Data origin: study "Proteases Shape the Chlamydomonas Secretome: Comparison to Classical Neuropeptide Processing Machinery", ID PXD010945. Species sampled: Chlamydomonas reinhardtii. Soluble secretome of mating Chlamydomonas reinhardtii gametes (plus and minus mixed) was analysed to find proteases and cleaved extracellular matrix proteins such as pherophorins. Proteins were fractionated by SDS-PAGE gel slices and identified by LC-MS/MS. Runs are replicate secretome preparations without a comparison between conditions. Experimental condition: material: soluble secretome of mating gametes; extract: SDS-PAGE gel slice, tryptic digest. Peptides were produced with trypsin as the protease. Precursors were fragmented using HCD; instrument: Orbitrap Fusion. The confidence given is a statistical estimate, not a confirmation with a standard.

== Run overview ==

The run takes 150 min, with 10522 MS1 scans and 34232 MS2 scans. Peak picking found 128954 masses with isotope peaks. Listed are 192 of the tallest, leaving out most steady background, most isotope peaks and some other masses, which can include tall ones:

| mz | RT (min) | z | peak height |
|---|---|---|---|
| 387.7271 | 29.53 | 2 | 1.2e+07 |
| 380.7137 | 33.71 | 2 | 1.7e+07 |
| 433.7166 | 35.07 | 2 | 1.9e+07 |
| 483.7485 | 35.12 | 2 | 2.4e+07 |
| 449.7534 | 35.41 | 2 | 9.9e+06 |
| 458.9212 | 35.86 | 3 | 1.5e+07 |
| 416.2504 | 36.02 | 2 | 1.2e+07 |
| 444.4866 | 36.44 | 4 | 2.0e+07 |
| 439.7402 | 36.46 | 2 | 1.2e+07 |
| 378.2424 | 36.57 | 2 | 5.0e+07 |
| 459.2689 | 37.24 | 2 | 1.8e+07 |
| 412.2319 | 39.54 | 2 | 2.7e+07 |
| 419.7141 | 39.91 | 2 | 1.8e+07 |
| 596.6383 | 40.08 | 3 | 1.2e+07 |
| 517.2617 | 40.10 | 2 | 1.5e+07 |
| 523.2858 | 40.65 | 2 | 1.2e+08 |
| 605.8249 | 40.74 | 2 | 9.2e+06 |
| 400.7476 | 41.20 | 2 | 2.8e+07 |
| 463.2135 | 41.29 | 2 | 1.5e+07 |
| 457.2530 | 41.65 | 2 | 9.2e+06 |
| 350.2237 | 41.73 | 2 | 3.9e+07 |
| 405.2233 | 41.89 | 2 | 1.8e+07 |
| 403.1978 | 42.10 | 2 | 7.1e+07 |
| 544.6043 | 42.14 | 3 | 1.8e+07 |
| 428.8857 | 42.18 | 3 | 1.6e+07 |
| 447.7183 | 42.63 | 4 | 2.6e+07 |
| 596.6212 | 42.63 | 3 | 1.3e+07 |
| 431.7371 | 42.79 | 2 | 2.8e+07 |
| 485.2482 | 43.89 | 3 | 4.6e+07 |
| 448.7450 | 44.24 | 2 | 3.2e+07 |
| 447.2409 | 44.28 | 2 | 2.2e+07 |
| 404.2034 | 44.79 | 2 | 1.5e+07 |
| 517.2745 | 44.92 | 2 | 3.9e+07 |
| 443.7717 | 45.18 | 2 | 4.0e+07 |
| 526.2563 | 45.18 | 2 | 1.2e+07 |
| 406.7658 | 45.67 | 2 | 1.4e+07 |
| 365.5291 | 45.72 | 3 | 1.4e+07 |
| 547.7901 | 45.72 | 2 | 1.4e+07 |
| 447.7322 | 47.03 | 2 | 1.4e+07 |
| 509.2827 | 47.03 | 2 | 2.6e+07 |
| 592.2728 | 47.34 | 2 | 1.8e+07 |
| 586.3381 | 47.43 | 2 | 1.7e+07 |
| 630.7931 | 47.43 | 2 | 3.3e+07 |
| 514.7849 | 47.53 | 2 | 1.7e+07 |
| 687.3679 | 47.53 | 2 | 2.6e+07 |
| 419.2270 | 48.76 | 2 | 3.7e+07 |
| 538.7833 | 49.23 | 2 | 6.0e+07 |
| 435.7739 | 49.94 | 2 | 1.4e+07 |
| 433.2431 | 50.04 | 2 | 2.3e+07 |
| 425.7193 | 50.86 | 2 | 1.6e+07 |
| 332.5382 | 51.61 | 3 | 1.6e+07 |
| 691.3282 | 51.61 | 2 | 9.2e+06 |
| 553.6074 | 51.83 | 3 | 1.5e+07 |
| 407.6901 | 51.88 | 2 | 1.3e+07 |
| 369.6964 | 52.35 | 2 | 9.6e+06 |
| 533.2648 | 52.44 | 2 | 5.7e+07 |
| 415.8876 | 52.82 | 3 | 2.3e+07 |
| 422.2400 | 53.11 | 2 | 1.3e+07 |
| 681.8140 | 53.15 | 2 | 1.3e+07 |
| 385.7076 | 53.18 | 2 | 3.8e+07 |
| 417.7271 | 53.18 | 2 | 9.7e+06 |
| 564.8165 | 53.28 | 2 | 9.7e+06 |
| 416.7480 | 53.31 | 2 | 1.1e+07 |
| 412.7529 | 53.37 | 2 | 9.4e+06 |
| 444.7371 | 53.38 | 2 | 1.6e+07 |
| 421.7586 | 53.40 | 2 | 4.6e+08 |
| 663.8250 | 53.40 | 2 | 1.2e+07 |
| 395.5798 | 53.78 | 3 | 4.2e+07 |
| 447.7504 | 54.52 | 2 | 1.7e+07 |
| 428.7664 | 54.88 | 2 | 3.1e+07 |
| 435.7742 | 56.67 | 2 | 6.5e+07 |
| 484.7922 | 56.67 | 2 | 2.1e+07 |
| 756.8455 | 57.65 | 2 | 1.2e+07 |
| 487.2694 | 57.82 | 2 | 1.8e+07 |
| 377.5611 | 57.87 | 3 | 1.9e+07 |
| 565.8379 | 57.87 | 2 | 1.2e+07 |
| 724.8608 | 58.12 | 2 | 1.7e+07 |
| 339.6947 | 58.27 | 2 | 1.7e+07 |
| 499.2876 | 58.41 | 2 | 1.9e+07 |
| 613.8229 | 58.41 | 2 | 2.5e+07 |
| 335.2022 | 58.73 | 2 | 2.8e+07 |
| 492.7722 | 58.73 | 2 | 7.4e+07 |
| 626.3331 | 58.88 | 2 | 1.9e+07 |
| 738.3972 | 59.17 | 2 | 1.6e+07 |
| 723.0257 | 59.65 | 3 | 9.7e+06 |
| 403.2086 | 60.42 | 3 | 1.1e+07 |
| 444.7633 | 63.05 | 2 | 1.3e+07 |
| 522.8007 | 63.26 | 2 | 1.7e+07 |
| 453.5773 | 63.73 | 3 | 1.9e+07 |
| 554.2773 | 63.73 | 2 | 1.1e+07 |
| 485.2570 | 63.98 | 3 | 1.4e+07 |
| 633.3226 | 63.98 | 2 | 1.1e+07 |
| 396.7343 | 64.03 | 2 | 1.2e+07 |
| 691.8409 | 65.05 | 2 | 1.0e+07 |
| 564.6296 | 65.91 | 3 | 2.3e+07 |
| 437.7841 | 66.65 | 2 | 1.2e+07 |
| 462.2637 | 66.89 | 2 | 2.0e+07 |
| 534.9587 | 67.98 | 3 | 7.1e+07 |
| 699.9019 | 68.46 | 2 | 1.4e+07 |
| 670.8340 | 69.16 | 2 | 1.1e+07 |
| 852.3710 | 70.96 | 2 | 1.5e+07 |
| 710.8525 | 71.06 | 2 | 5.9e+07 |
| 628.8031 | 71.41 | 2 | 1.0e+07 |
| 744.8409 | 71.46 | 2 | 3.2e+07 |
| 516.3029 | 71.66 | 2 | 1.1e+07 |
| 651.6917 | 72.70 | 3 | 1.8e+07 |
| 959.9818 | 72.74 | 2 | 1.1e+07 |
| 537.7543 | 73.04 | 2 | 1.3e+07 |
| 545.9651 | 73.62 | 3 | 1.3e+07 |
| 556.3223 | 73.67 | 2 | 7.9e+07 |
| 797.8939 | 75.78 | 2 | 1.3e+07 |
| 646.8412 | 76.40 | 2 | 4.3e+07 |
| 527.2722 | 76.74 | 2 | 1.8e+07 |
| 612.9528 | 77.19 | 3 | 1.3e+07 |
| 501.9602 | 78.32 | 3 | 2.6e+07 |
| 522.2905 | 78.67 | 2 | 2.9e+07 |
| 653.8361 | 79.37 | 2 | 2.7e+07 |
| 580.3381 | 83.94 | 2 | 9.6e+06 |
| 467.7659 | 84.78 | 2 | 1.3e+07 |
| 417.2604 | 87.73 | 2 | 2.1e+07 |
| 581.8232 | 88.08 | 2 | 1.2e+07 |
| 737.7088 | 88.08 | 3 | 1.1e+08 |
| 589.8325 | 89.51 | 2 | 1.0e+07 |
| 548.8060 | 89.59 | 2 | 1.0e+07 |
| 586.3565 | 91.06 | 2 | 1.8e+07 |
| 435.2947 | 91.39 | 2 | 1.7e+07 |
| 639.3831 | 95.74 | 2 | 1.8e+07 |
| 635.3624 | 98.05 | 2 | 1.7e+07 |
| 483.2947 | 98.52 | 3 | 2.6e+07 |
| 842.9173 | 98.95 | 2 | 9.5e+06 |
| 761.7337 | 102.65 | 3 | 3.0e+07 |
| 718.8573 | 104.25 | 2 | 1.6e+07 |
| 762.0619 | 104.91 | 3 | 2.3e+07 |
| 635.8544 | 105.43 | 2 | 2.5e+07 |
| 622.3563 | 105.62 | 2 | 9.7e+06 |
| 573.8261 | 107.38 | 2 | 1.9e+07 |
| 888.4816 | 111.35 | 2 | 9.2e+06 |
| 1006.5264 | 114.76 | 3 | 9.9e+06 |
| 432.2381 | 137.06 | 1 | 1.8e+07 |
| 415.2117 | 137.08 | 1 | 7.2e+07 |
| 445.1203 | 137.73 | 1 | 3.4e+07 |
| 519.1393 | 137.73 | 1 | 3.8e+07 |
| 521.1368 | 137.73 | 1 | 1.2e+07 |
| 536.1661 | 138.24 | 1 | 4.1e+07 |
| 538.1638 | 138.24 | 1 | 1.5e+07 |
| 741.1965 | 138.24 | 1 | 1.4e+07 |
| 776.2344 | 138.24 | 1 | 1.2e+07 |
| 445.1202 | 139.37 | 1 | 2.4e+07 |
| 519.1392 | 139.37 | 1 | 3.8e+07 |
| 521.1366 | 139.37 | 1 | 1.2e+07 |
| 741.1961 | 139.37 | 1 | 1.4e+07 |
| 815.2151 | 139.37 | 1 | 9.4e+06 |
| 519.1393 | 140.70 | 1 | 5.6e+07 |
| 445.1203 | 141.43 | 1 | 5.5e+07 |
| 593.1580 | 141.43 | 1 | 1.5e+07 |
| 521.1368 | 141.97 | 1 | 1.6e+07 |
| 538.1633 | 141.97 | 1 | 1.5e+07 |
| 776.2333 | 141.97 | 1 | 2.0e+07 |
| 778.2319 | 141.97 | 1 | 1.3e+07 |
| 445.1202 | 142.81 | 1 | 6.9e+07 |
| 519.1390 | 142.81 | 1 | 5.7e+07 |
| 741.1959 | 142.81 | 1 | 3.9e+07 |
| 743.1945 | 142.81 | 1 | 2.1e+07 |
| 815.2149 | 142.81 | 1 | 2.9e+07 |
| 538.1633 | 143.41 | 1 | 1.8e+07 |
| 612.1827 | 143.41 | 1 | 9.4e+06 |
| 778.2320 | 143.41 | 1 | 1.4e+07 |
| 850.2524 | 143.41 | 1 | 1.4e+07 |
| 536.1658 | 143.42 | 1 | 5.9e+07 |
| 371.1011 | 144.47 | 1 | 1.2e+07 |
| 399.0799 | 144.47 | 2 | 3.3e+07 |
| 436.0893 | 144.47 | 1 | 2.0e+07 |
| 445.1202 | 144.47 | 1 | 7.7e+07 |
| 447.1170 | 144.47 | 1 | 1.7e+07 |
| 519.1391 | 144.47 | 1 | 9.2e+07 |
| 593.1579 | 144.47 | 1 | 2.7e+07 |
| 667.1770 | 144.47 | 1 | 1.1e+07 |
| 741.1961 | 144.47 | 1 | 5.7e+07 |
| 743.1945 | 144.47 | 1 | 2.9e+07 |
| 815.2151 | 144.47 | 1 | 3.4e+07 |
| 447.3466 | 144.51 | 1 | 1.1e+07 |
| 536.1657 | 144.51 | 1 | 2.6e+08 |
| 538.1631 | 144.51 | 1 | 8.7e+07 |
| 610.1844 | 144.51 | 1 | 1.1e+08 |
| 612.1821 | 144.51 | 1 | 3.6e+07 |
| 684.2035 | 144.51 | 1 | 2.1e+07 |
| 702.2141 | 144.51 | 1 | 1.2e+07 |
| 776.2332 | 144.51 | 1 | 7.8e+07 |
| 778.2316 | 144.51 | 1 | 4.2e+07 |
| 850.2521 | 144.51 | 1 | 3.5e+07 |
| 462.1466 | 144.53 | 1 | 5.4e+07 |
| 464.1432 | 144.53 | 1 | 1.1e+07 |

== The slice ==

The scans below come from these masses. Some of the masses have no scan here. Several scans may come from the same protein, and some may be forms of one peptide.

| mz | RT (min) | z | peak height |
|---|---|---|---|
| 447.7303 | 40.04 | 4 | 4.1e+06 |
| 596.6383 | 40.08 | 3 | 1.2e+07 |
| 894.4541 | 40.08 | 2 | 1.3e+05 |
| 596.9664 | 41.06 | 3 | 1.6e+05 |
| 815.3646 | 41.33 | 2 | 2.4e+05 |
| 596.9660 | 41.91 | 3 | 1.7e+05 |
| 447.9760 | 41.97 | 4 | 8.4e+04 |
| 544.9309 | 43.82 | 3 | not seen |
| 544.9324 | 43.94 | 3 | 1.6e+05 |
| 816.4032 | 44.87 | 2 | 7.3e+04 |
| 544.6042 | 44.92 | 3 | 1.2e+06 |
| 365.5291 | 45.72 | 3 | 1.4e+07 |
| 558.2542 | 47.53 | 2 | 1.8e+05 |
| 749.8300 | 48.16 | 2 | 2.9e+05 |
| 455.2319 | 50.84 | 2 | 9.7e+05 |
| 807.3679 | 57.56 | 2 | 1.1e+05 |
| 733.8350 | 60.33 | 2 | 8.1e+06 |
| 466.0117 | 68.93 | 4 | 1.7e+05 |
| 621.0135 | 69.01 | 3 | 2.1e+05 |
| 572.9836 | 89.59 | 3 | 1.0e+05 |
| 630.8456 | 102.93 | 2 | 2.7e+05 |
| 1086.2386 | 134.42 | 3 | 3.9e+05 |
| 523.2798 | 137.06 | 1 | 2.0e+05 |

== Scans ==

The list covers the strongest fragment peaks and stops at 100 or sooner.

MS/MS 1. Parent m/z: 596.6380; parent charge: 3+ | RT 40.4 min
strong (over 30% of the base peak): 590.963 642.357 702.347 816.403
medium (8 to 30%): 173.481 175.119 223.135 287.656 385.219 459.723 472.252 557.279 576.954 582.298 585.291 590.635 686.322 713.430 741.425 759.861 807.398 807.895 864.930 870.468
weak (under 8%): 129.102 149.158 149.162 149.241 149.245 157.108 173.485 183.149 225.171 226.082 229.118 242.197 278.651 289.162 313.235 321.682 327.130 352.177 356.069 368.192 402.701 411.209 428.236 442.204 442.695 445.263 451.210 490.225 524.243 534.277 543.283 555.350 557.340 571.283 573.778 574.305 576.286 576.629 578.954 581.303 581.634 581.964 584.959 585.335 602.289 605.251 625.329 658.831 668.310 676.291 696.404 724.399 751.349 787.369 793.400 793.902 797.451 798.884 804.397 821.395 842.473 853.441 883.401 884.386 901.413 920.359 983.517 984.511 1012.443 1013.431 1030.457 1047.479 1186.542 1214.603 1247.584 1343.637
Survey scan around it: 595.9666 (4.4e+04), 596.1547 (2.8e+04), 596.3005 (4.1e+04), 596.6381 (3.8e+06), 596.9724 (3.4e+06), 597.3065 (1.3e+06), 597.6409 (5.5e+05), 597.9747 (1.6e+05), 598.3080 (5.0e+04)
Candidates: {"RLDSIGVENTEENRR": "99%"}
Fragment annotation: 175.119 [y1] | 445.263 [y3] | 223.135 [y3++] | 574.305 [y4] | 287.656 [y4++] | 352.177 [y5++] | 804.397 [y6] | 402.701 [y6++] | 459.723 [y7++] | 1047.479 [y8] | 524.243 [y8++] | 573.778 [y9++] | 602.289 [y10++] | 658.831 [y11++] | 702.347 [y12++] | 759.861 [y13++] | 816.403 [y14++] | 385.219 [b3] | 472.252 [b4] | 585.335 [b5] | 642.357 [b6] | 321.682 [b6++] | 741.425 [b7] | 870.468 [b8] | 984.511 [b9] | 543.283 [b10++] | 1214.603 [b11] | 1343.637 [b12] | 807.398 [b14++] | 157.108 [y1-H2O] | 428.236 [y3-NH3] | 557.279 [y4-NH3] | 278.651 [y4-H2O++] | 686.322 [y5-NH3] | 787.369 [y6-NH3] | 901.413 [y7-NH3] | 451.210 [y7-NH3++] | 1030.457 [y8-NH3] | 1186.542 [y10-NH3] | 751.349 [y13-NH3++] | 807.895 [y14-NH3++] | 368.192 [b3-NH3] | 625.329 [b6-NH3] | 724.399 [b7-NH3] | 853.441 [b8-NH3] | 534.277 [b10-H2O++] | 798.884 [b14-NH3++] | 242.197 [a2] | 557.340 [a5] | 713.430 [a7] | 842.473 [a8] | 590.635 [prec-H2O+++] | 590.963 [prec-NH3+++] | 229.118 [int(LD)]

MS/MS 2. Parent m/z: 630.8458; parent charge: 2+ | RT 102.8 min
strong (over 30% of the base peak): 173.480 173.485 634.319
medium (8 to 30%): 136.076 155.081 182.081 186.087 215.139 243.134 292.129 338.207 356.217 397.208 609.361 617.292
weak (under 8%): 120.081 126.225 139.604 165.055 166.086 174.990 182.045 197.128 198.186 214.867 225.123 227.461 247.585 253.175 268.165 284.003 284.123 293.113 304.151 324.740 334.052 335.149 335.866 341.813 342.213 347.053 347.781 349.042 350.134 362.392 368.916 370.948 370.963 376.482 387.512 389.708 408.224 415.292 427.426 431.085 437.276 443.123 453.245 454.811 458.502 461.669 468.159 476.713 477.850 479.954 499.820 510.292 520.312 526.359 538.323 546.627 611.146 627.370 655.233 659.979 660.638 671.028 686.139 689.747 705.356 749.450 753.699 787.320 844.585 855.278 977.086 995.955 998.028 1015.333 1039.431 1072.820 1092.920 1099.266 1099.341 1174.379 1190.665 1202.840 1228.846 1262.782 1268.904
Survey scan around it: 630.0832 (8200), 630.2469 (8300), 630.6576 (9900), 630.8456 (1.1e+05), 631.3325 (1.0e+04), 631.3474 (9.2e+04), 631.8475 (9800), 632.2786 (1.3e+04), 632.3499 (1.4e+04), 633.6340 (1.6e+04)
Candidates: {"ELLVTAPGLGQY": "90%"}
Fragment annotation: 182.081 [y1] | 634.319 [y6] | 705.356 [y7] | 243.134 [b2] | 356.217 [b3] | 627.370 [b6] | 292.129 [y2-H2O] | 293.113 [y2-NH3] | 350.134 [y3-NH3] | 617.292 [y6-NH3] | 225.123 [b2-H2O] | 338.207 [b3-H2O] | 437.276 [b4-H2O] | 538.323 [b5-H2O] | 609.361 [b6-H2O] | 215.139 [a2] | 268.165 [int(PGL)] | 453.245 [int(PGLGQ)] | 136.076 [immonium Y]

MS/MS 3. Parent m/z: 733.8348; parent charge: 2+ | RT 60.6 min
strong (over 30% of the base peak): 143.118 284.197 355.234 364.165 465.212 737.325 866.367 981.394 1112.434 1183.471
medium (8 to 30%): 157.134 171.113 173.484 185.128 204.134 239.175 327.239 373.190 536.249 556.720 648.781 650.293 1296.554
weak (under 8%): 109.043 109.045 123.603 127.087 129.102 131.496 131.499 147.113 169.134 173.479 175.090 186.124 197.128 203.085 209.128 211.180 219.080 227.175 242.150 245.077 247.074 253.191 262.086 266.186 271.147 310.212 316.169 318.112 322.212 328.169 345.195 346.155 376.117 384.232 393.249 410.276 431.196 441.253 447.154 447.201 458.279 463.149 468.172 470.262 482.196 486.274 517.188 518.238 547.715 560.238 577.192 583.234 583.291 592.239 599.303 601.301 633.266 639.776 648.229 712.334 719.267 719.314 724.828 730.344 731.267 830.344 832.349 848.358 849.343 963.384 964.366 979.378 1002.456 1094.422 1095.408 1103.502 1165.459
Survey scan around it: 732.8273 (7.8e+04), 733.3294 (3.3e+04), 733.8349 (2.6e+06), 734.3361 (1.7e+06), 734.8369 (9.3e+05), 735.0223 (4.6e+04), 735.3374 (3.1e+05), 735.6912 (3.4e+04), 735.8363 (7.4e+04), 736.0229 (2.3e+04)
Candidates: {"GILAMDESNATC[Carbamidomethyl]GK": "99%"}
Fragment annotation: 147.113 [y1] | 204.134 [y2] | 364.165 [y3] | 465.212 [y4] | 536.249 [y5] | 650.293 [y6] | 737.325 [y7] | 866.367 [y8] | 981.394 [y9] | 1112.434 [y10] | 556.720 [y10++] | 1183.471 [y11] | 592.239 [y11++] | 1296.554 [y12] | 648.781 [y12++] | 171.113 [b2] | 284.197 [b3] | 355.234 [b4] | 486.274 [b5] | 601.301 [b6] | 730.344 [b7] | 1002.456 [b10] | 1103.502 [b11] | 129.102 [y1-H2O] | 186.124 [y2-H2O] | 346.155 [y3-H2O] | 447.201 [y4-H2O] | 518.238 [y5-H2O] | 633.266 [y6-NH3] | 719.314 [y7-H2O] | 848.358 [y8-H2O] | 849.343 [y8-NH3] | 963.384 [y9-H2O] | 964.366 [y9-NH3] | 482.196 [y9-H2O++] | 1094.422 [y10-H2O] | 1095.408 [y10-NH3] | 547.715 [y10-H2O++] | 1165.459 [y11-H2O] | 583.234 [y11-H2O++] | 639.776 [y12-H2O++] | 266.186 [b3-H2O] | 583.291 [b6-H2O] | 712.334 [b7-H2O] | 143.118 [a2] | 327.239 [a4] | 458.279 [a5] | 724.828 [prec-H2O++] | 157.134 [int(LA-CO)] | 175.090 [int(AM-CO)] | 185.128 [int(LA)] | 203.085 [int(AM)] | 219.080 [int(MD-CO)] | 227.175 [int(IL)] | 245.077 [int(DE)] | 247.074 [int(MD)] | 262.086 [int(TC[Carbamidomethyl])] | 316.169 [int(LAM)] | 318.112 [int(AMD)] | 376.117 [int(MDE)] | 431.196 [int(LAMD)] | 447.154 [int(AMDE)] | 463.149 [int(MDES)]

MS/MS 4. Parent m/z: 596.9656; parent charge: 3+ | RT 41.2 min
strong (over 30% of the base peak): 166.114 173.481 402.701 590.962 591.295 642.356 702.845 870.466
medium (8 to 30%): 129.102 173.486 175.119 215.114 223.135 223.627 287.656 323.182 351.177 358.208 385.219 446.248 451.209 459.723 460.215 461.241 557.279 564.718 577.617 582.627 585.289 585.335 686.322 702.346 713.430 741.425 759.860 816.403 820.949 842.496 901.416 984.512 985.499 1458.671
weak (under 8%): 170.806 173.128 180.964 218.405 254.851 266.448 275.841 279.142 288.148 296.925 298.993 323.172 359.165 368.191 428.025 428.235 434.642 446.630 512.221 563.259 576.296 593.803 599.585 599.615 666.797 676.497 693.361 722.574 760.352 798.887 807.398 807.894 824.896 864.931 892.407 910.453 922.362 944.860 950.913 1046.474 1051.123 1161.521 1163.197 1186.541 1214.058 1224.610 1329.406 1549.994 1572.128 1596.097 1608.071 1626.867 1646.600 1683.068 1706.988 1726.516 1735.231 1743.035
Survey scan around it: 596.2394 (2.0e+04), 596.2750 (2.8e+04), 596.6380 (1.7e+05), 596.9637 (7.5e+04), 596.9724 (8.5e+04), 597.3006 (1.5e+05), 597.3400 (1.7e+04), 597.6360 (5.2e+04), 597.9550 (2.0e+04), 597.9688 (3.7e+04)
Compared with scan 1, this peptide measures about 0.98 Da heavier. The peaks in common include that scan's b5, b6, b7, b8, y1, y3++, y4++ and y6++. Shifted by that mass, divided by the ion's charge: that scan's b9 to 985.499, b14++ to 807.894, y7++ to 460.215, y12++ to 702.845, y13++ to 760.352.
Candidates: {"RLDSIGVEN[Deamidated]TEENRR": "75%", "RLDSIGVENTEENRR via the M+1 peak": "25%"}
The 1 Da shift has two readings: isotope or deamidation.
Fragment annotation (top candidate): 175.119 [y1] | 166.114 [y2++] | 223.135 [y3++] | 287.656 [y4++] | 402.701 [y6++] | 460.215 [y7++] | 702.845 [y12++] | 760.352 [y13++] | 385.219 [b3] | 585.335 [b5] | 642.356 [b6] | 741.425 [b7] | 870.466 [b8] | 985.499 [b9] | 1458.671 [b13] | 807.894 [b14++] | 428.235 [y3-NH3] | 557.279 [y4-NH3] | 279.142 [y4-NH3++] | 686.322 [y5-NH3] | 901.416 [y7-H2O] | 451.209 [y7-H2O++] | 1186.541 [y10-H2O] | 368.191 [b3-NH3] | 798.887 [b14-H2O++] | 713.430 [a7] | 590.962 [prec-H2O+++] | 591.295 [prec-NH3+++]

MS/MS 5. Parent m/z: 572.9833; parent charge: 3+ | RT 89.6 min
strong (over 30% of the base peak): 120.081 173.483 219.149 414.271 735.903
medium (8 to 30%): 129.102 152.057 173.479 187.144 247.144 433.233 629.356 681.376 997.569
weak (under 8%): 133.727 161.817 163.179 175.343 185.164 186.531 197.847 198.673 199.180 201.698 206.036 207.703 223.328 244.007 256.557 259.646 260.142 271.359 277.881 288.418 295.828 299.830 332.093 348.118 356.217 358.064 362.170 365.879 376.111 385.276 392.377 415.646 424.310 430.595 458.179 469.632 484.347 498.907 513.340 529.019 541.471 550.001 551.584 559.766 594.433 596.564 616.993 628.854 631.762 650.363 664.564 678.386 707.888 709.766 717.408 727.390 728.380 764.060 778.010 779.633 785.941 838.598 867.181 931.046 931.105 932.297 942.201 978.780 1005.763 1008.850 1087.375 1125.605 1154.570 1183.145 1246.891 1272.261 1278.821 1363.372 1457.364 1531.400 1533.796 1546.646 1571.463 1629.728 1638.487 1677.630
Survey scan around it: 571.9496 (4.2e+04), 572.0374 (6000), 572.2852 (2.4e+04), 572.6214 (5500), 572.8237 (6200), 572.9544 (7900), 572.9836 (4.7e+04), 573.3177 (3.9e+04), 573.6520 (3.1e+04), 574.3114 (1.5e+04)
Candidates: {"FVDVMKEQNIVPGIK": "90%"}
Fragment annotation: 414.271 [y4] | 513.340 [y5] | 997.569 [y9] | 628.854 [y11++] | 678.386 [y12++] | 735.903 [y13++] | 247.144 [b2] | 362.170 [b3] | 129.102 [y1-H2O] | 727.390 [y13-NH3++] | 219.149 [a2] | 120.081 [immonium F] | 629.356 [y11++ isotope]

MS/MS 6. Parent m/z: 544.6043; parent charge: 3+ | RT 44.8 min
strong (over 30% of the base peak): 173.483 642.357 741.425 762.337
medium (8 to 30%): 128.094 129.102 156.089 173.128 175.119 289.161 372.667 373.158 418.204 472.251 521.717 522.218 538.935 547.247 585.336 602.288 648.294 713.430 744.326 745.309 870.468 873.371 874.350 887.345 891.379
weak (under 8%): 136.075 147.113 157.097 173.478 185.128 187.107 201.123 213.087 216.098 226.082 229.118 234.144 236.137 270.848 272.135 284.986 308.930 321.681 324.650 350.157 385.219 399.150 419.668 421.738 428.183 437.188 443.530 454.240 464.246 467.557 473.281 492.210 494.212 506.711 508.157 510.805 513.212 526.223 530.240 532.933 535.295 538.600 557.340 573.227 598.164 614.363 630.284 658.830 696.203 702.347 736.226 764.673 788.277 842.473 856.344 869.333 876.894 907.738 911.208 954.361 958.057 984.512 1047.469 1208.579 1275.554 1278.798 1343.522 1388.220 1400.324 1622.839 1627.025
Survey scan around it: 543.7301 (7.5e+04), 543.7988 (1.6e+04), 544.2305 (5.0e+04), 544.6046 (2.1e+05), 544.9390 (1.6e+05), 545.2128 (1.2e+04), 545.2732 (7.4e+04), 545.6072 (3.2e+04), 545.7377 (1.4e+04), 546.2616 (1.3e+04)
Against scan 1, the neutral mass is about 156.10 Da lighter. Shared peaks include that scan's b4, b5, b6, b6++, b7, b8, b9 and y1. Shifted by that mass, divided by the ion's charge: scan 1's y3 to 289.161 (y2 here), y4 to 418.204 (y3 here), y6 to 648.294 (y5 here), y6++ to 324.650 (y5++ here), y8 to 891.379 (y7 here).
Candidates: {"RLDSIGVENTEENR": "99%"}
Fragment annotation: 175.119 [y1] | 289.161 [y2] | 418.204 [y3] | 547.247 [y4] | 648.294 [y5] | 324.650 [y5++] | 762.337 [y6] | 891.379 [y7] | 1047.469 [y9] | 385.219 [b3] | 472.251 [b4] | 585.336 [b5] | 642.357 [b6] | 321.681 [b6++] | 741.425 [b7] | 870.468 [b8] | 984.512 [b9] | 272.135 [y2-NH3] | 630.284 [y5-H2O] | 744.326 [y6-H2O] | 745.309 [y6-NH3] | 372.667 [y6-H2O++] | 373.158 [y6-NH3++] | 873.371 [y7-H2O] | 874.350 [y7-NH3] | 437.188 [y7-H2O++] | 454.240 [b4-H2O] | 557.340 [a5] | 614.363 [a6] | 713.430 [a7] | 842.473 [a8] | 538.600 [prec-H2O+++] | 129.102 [int(GV-CO)] | 157.097 [int(GV)] | 173.128 [int(SI-CO)] | 201.123 [int(SI)] | 216.098 [int(NT)] | 229.118 [int(LD)]

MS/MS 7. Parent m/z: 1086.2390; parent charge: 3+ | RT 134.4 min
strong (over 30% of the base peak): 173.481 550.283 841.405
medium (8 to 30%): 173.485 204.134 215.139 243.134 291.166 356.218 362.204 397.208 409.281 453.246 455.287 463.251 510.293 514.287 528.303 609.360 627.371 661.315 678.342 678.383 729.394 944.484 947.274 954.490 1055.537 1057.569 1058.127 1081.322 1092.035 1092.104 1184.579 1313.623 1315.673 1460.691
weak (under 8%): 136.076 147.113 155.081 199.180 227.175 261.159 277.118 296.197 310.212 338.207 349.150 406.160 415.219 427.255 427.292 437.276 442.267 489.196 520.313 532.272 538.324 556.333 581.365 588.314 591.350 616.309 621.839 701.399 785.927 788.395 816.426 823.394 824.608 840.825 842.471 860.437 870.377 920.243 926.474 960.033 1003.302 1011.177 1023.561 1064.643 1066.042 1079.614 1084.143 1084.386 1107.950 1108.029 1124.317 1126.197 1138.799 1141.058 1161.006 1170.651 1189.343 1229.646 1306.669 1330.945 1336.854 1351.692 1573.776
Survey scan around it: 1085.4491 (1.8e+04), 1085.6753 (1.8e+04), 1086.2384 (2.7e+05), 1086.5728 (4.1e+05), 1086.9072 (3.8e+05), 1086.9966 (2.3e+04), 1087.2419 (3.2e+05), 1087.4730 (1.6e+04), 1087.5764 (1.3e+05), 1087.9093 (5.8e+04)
Compared with scan 2, this peptide measures about 1996.02 Da heavier. Recurring here: that scan's b2, b3 and b6.
Candidates: {"ELLVTAPGLGQYISGAILFEETLYQSTASGK": "99%"}
Fragment annotation: 147.113 [y1] | 204.134 [y2] | 291.166 [y3] | 362.204 [y4] | 463.251 [y5] | 550.283 [y6] | 678.342 [y7] | 841.405 [y8] | 954.490 [y9] | 1055.537 [y10] | 1184.579 [y11] | 1313.623 [y12] | 1460.691 [y13] | 1573.776 [y14] | 1315.673 [y25++] | 243.134 [b2] | 356.218 [b3] | 455.287 [b4] | 556.333 [b5] | 627.371 [b6] | 1079.614 [b11] | 532.272 [y6-H2O] | 661.315 [y7-NH3] | 823.394 [y8-H2O] | 1306.669 [y25-H2O++] | 338.207 [b3-H2O] | 437.276 [b4-H2O] | 538.324 [b5-H2O] | 609.360 [b6-H2O] | 215.139 [a2] | 427.292 [a4] | 155.081 [int(PG)] | 199.180 [int(LL-CO)] | 227.175 [int(LL)] | 261.159 [int(LF)] | 277.118 [int(FE)] | 349.150 [int(GQY)] | 406.160 [int(FEE)] | 453.246 [int(PGLGQ)] | 616.309 [int(PGLGQY)] | 136.076 [immonium Y]

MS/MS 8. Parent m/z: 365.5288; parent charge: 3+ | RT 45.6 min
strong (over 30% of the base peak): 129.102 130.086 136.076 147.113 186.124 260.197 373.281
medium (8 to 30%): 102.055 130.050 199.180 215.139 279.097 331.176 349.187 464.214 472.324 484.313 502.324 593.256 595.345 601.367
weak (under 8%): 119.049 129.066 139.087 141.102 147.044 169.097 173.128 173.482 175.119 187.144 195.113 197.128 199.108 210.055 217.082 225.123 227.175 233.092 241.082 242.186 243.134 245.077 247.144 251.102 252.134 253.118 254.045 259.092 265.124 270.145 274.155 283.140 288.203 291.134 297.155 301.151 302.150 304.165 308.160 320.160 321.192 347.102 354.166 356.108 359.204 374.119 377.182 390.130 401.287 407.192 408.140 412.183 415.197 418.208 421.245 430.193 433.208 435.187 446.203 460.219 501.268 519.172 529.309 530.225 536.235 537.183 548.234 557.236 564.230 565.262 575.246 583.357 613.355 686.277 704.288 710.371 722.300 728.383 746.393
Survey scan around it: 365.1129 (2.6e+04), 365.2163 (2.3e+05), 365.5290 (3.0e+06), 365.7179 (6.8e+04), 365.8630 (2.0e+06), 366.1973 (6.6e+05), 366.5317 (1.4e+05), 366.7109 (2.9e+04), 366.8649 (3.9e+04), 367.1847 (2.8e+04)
Candidates: {"GKYDEELIK": "99%"}
Fragment annotation: 147.113 [y1] | 260.197 [y2] | 373.281 [y3] | 187.144 [y3++] | 502.324 [y4] | 746.393 [y6] | 186.124 [b2] | 349.187 [b3] | 464.214 [b4] | 593.256 [b5] | 722.300 [b6] | 129.102 [y1-H2O] | 130.086 [y1-NH3] | 242.186 [y2-H2O] | 484.313 [y4-H2O] | 613.355 [y5-H2O] | 728.383 [y6-H2O] | 169.097 [b2-NH3] | 331.176 [b3-H2O] | 446.203 [b4-H2O] | 575.246 [b5-H2O] | 704.288 [b6-H2O] | 321.192 [a3] | 565.262 [a5] | 199.180 [int(LI-CO)] | 215.139 [int(EL-CO)] | 217.082 [int(DE-CO)] | 225.123 [int(EL-H2O)] | 227.175 [int(LI)] | 241.082 [int(EE-H2O)] | 243.134 [int(EL)] | 245.077 [int(DE)] | 251.102 [int(YD-CO)] | 259.092 [int(EE)] | 279.097 [int(YD)] | 356.108 [int(DEE-H2O)] | 374.119 [int(DEE)] | 390.130 [int(YDE-H2O)] | 407.192 [int(KYD)] | 408.140 [int(YDE)] | 536.235 [int(KYDE)] | 537.183 [int(YDEE)] | 102.055 [immonium E] | 136.076 [immonium Y]

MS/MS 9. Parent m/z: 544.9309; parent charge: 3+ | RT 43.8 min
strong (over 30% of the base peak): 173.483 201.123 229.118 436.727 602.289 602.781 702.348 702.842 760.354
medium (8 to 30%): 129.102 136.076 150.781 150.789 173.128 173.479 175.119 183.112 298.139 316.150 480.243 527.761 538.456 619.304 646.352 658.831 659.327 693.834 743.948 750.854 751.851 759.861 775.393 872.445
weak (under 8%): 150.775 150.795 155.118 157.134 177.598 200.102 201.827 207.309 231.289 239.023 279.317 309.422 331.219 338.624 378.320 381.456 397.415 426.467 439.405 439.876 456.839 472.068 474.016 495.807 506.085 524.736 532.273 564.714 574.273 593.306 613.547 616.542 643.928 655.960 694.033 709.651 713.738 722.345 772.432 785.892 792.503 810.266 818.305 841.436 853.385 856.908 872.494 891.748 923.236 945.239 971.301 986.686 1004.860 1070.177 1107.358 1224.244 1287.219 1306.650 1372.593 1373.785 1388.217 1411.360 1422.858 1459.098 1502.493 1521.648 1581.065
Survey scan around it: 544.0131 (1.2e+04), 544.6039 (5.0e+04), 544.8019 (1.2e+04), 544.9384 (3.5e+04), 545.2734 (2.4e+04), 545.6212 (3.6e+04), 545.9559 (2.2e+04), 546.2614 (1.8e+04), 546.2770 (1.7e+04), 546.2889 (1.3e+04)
Candidates: {"LDSIGVEN[Deamidated]TEENRR": "50%", "LDSIGVENTEEN[Deamidated]RR": "45%"}
The site of the modification is ambiguous.
Fragment annotation (top candidate): 175.119 [y1] | 331.219 [y2] | 524.736 [y8++] | 574.273 [y9++] | 602.781 [y10++] | 659.327 [y11++] | 702.842 [y12++] | 760.354 [y13++] | 229.118 [b2] | 316.150 [b3] | 693.834 [y12-H2O++] | 298.139 [b3-H2O] | 201.123 [a2]

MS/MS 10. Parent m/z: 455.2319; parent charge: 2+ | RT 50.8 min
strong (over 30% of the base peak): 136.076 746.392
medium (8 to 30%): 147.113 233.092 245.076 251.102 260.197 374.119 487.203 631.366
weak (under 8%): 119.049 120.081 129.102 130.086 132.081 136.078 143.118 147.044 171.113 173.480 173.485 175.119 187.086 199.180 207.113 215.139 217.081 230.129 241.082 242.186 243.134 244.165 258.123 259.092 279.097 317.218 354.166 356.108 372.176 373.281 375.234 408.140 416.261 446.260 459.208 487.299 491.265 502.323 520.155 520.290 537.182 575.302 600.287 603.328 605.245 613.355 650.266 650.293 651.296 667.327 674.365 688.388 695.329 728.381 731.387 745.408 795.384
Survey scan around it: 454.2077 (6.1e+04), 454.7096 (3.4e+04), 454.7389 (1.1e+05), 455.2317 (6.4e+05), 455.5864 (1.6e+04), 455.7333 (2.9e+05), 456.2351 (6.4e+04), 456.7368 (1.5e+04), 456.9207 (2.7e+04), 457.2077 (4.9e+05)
Relative to scan 8, this peptide measures about 185.12 Da lighter. Recurring here: that scan's y1, y2, y3, y4 and y6. Shifted by that mass: scan 8's b4 to 279.097 (b2 here), b5 to 408.140 (b3 here), b6 to 537.182 (b4 here).
Candidates: {"YDEELIK": "99%"}
Fragment annotation: 147.113 [y1] | 260.197 [y2] | 373.281 [y3] | 502.323 [y4] | 631.366 [y5] | 746.392 [y6] | 279.097 [b2] | 408.140 [b3] | 537.182 [b4] | 650.266 [b5] | 129.102 [y1-H2O] | 130.086 [y1-NH3] | 242.186 [y2-H2O] | 613.355 [y5-H2O] | 728.381 [y6-H2O] | 251.102 [a2] | 215.139 [int(EL-CO)] | 217.081 [int(DE-CO)] | 241.082 [int(EE-H2O)] | 243.134 [int(EL)] | 245.076 [int(DE)] | 259.092 [int(EE)] | 354.166 [int(EEL-H2O)] | 356.108 [int(DEE-H2O)] | 372.176 [int(EEL)] | 374.119 [int(DEE)] | 487.203 [int(DEEL)] | 136.076 [immonium Y]
Another precursor seems to contribute: YGLEEAVK (2+), giving 317.218 [y3] | 446.260 [y4] | 575.302 [y5] | 688.388 [y6] | 745.408 [y7]

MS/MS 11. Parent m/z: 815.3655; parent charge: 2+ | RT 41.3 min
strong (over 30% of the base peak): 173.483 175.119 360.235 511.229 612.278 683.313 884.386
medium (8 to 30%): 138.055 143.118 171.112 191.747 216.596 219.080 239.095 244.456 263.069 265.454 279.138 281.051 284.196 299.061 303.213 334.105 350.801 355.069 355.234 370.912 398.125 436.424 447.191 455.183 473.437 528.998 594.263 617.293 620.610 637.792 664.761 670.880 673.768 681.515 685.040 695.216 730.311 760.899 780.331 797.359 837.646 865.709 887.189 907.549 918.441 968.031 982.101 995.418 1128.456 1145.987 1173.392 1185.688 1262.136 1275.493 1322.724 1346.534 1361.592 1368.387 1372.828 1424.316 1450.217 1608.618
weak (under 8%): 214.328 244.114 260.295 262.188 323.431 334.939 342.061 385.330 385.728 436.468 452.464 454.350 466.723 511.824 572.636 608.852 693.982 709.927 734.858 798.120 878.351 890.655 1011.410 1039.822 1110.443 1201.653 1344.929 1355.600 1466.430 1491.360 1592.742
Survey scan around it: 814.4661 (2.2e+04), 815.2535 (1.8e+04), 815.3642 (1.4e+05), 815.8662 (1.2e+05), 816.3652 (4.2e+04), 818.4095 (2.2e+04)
Relative to scan 3, the neutral mass is about 163.06 Da heavier. Shared peaks include scan 3's b2, b3 and b4. Shifted by that mass, divided by the ion's charge: scan 3's y10 to 1275.493 (y11 here), y11 to 1346.534 (y12 here), y11++ to 673.768 (y12++ here), y12++ to 730.311 (y13++ here).
Candidates: {"GILAM[Oxidation]DESNATC[Trioxidation]GKR": "90%"}
Fragment annotation: 175.119 [y1] | 303.213 [y2] | 360.235 [y3] | 511.229 [y4] | 612.278 [y5] | 683.313 [y6] | 797.359 [y7] | 884.386 [y8] | 1128.456 [y10] | 1275.493 [y11] | 1346.534 [y12] | 673.768 [y12++] | 730.311 [y13++] | 171.112 [b2] | 284.196 [b3] | 355.234 [b4] | 617.293 [b6] | 594.263 [y5-H2O] | 780.331 [y7-NH3] | 995.418 [y9-H2O] | 1110.443 [y10-H2O] | 664.761 [y12-H2O++] | 143.118 [a2] | 219.080 [int(AM[Oxidation])] | 263.069 [int(M[Oxidation]D)] | 334.105 [int(AM[Oxidation]D)] | 447.191 [int(LAM[Oxidation]D)]

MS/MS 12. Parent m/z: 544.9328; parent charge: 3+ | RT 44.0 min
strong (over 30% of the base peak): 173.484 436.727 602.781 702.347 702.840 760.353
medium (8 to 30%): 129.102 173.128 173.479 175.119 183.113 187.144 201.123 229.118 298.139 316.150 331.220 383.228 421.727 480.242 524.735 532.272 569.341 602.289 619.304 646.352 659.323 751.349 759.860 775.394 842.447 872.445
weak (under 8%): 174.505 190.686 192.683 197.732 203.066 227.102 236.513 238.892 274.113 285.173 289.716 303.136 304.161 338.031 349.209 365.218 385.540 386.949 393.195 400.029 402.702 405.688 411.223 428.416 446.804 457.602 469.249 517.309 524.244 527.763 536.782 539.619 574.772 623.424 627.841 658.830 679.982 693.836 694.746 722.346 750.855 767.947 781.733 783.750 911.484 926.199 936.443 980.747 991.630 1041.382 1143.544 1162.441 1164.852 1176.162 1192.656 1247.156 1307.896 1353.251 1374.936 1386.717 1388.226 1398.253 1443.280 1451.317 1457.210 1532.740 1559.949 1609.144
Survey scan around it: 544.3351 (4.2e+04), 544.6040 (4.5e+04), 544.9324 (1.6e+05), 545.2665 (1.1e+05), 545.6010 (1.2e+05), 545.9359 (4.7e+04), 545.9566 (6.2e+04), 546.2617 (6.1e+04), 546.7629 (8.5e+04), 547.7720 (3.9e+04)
Against scan 1, this peptide measures about 155.12 Da lighter. Shared peaks include scan 1's y1 and y6++. Moved by the same mass, divided by the ion's charge: that scan's y10++ to 524.735 (y8++ here).
Candidates: {"LDSIGVEN[Deamidated]TEENRR": "75%", "LDSIGVENTEEN[Deamidated]RR": "20%"}
The site of the modification is ambiguous.
Fragment annotation (top candidate): 175.119 [y1] | 331.220 [y2] | 402.702 [y6++] | 524.735 [y8++] | 602.781 [y10++] | 659.323 [y11++] | 702.840 [y12++] | 760.353 [y13++] | 229.118 [b2] | 316.150 [b3] | 693.836 [y12-H2O++] | 751.349 [y13-H2O++] | 298.139 [b3-H2O] | 411.223 [b4-H2O] | 201.123 [a2]

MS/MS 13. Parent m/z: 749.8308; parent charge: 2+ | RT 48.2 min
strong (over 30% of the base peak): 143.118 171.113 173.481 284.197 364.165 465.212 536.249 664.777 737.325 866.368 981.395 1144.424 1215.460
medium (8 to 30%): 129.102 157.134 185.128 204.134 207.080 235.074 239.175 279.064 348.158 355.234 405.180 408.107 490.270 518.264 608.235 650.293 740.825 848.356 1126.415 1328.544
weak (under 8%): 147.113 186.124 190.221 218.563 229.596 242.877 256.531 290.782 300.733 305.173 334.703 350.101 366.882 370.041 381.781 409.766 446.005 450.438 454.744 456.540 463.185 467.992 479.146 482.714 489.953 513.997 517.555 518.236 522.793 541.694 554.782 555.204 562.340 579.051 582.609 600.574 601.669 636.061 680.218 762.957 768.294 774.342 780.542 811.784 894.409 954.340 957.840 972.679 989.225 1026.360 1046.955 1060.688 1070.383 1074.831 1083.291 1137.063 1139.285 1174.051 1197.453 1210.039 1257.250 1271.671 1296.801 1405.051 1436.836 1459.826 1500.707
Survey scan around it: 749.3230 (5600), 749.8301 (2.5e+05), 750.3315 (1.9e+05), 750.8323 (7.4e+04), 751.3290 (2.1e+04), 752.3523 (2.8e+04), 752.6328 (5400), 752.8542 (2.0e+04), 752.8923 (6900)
Against scan 3, the neutral mass is about 31.99 Da heavier. Recurring here: scan 3's y2, y3, y4, y5, y6, y7, y8 and y9. Moved by the same mass, divided by the ion's charge: that scan's b5 to 518.264, y10 to 1144.424, y11 to 1215.460, y11++ to 608.235, y12 to 1328.544.
Candidates: {"GILAM[Dioxidation]DESNATC[Carbamidomethyl]GK": "90%"}
Fragment annotation: 147.113 [y1] | 204.134 [y2] | 364.165 [y3] | 465.212 [y4] | 536.249 [y5] | 650.293 [y6] | 737.325 [y7] | 866.368 [y8] | 981.395 [y9] | 1144.424 [y10] | 1215.460 [y11] | 608.235 [y11++] | 1328.544 [y12] | 664.777 [y12++] | 171.113 [b2] | 284.197 [b3] | 355.234 [b4] | 518.264 [b5] | 129.102 [y1-H2O] | 186.124 [y2-H2O] | 518.236 [y5-H2O] | 848.356 [y8-H2O] | 1126.415 [y10-H2O] | 1197.453 [y11-H2O] | 143.118 [a2] | 490.270 [a5] | 740.825 [prec-H2O++] | 157.134 [int(LA-CO)] | 185.128 [int(LA)] | 207.080 [int(AM[Dioxidation]-CO)] | 235.074 [int(AM[Dioxidation])] | 279.064 [int(M[Dioxidation]D)] | 348.158 [int(LAM[Dioxidation])] | 350.101 [int(AM[Dioxidation]D)] | 408.107 [int(M[Dioxidation]DE)] | 463.185 [int(LAM[Dioxidation]D)] | 479.146 [int(AM[Dioxidation]DE)]

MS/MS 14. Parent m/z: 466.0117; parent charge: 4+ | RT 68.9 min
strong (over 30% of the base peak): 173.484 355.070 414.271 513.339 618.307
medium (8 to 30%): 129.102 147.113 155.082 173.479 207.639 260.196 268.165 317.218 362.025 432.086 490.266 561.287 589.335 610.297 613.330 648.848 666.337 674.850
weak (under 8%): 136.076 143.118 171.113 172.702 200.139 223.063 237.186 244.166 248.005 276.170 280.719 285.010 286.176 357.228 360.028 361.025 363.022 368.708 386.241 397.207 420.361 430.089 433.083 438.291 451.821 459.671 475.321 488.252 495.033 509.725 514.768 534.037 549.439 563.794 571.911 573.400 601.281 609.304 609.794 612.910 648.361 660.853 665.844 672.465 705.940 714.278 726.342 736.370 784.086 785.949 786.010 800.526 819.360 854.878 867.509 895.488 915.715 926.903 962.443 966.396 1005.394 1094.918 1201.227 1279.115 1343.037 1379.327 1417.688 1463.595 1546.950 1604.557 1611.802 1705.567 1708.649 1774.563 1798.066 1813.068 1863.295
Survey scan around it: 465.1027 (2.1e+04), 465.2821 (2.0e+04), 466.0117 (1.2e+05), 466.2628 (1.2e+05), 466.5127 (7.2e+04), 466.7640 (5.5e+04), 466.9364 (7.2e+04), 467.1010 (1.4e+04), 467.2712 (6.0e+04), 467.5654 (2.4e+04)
Candidates: {"KFVDVM[Oxidation]KEQNIVPGIK": "99%"}
Fragment annotation: 147.113 [y1] | 260.196 [y2] | 317.218 [y3] | 414.271 [y4] | 207.639 [y4++] | 513.339 [y5] | 276.170 [b2] | 490.266 [b4] | 589.335 [b5] | 736.370 [b6] | 561.287 [b9++] | 618.307 [b10++] | 674.850 [b11++] | 129.102 [y1-H2O] | 357.228 [b3-H2O] | 488.252 [b8-H2O++] | 609.304 [b10-H2O++] | 609.794 [b10-NH3++] | 665.844 [b11-H2O++] | 666.337 [b11-NH3++] | 268.165 [int(PGI)]

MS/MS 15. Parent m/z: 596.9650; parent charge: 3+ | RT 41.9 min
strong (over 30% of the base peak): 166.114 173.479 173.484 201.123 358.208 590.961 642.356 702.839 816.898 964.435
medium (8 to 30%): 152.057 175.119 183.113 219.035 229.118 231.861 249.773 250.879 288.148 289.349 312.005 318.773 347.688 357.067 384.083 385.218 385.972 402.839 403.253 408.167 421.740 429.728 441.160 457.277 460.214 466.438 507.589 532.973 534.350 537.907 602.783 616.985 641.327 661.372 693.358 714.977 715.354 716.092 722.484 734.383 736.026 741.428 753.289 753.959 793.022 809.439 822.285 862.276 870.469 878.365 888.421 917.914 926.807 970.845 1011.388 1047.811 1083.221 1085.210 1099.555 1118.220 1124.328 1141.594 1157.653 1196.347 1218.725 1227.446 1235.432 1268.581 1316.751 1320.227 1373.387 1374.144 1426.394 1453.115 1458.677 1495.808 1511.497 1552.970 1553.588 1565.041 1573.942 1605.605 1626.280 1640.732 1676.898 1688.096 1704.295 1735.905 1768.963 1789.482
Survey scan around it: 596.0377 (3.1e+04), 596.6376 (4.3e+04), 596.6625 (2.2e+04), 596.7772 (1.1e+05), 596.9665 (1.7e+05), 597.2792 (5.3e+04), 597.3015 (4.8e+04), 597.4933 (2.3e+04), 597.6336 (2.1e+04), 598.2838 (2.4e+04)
Relative to scan 1, this peptide measures about 0.98 Da heavier. The peaks in common include that scan's b3, b6, b7, b8 and y1. Shifted by that mass, divided by the ion's charge: that scan's y4++ to 288.148, y7++ to 460.214, y10++ to 602.783, y12++ to 702.839, y14++ to 816.898.
Candidates: {"RLDSIGVENTEEN[Deamidated]RR": "98%"}
Fragment annotation: 175.119 [y1] | 166.114 [y2++] | 288.148 [y4++] | 460.214 [y7++] | 602.783 [y10++] | 702.839 [y12++] | 816.898 [y14++] | 385.218 [b3] | 642.356 [b6] | 741.428 [b7] | 870.469 [b8] | 1458.677 [b13] | 590.961 [prec-H2O+++]

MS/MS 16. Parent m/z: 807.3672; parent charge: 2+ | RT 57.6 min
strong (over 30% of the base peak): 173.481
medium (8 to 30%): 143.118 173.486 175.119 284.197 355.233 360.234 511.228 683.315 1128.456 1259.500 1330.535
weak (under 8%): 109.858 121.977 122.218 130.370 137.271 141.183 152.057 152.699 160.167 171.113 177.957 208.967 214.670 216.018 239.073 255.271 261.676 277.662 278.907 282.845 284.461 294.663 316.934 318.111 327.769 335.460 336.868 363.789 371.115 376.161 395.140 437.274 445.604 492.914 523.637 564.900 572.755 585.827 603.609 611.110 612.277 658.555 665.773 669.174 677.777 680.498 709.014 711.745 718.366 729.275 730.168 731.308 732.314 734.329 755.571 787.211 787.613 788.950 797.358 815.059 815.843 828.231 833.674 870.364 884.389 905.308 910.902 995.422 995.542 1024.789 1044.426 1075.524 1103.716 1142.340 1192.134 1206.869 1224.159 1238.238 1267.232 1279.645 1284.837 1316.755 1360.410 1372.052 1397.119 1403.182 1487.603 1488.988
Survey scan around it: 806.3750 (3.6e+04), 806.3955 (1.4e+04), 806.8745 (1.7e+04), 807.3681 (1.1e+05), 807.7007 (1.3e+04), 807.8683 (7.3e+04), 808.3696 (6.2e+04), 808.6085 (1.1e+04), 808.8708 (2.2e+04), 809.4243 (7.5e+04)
Relative to scan 11, this peptide measures about 16.00 Da lighter. The peaks in common include that scan's y1, y3, y4, y5, y6, y7, y8 and y10. Moved by the same mass, divided by the ion's charge: that scan's y11 to 1259.500, y12 to 1330.535, y12++ to 665.773.
Candidates: {"GILAMDESNATC[Trioxidation]GKR": "90%"}
Fragment annotation: 175.119 [y1] | 360.234 [y3] | 511.228 [y4] | 612.277 [y5] | 683.315 [y6] | 797.358 [y7] | 884.389 [y8] | 1128.456 [y10] | 1259.500 [y11] | 1330.535 [y12] | 665.773 [y12++] | 171.113 [b2] | 284.197 [b3] | 355.233 [b4] | 995.422 [y9-H2O] | 143.118 [a2] | 318.111 [int(AMD)]

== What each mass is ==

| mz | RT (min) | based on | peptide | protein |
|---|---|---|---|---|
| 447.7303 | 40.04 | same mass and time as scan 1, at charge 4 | RLDSIGVENTEENRR | ALDCHL |
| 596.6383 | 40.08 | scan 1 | RLDSIGVENTEENRR | ALDCHL |
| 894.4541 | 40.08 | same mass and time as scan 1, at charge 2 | RLDSIGVENTEENRR | ALDCHL |
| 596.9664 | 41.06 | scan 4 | RLDSIGVEN[Deamidated]TEENRR (uncertain) | ALDCHL |
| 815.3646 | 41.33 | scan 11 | GILAM[Oxidation]DESNATC[Trioxidation]GKR | ALDCHL |
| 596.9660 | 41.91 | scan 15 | RLDSIGVENTEEN[Deamidated]RR | ALDCHL |
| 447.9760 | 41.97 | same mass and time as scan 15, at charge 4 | RLDSIGVENTEEN[Deamidated]RR | ALDCHL |
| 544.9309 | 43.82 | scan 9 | LDSIGVEN[Deamidated]TEENRR (site uncertain) | ALDCHL |
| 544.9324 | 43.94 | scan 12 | LDSIGVEN[Deamidated]TEENRR (site uncertain) | ALDCHL |
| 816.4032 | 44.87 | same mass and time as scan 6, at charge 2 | RLDSIGVENTEENR | ALDCHL |
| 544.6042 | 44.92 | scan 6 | RLDSIGVENTEENR | ALDCHL |
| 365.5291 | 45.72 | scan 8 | GKYDEELIK | ALDCHL |
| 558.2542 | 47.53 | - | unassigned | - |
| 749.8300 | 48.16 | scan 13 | GILAM[Dioxidation]DESNATC[Carbamidomethyl]GK | ALDCHL |
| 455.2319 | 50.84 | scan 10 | YDEELIK | ALDCHL |
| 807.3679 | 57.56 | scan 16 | GILAMDESNATC[Trioxidation]GKR | ALDCHL |
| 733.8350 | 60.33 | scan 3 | GILAMDESNATC[Carbamidomethyl]GK | ALDCHL |
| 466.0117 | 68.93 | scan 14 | KFVDVM[Oxidation]KEQNIVPGIK | ALDCHL |
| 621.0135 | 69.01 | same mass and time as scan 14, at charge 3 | KFVDVM[Oxidation]KEQNIVPGIK | ALDCHL |
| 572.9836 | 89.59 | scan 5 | FVDVMKEQNIVPGIK | ALDCHL |
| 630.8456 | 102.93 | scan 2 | ELLVTAPGLGQY | ALDCHL |
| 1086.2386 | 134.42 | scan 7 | ELLVTAPGLGQYISGAILFEETLYQSTASGK | ALDCHL |
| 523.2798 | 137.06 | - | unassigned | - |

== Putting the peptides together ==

- Scans 1, 2, 3, 4, 5, 6, 7, 8, 9, 10, 11, 12, 13, 14, 15 and 16: 11 peptides of Fructose-bisphosphate aldolase 1, chloroplastic (ALDCHL, Q42690). These scans cover residues 28-36, 47-75 and 79-125 of its 377 residues.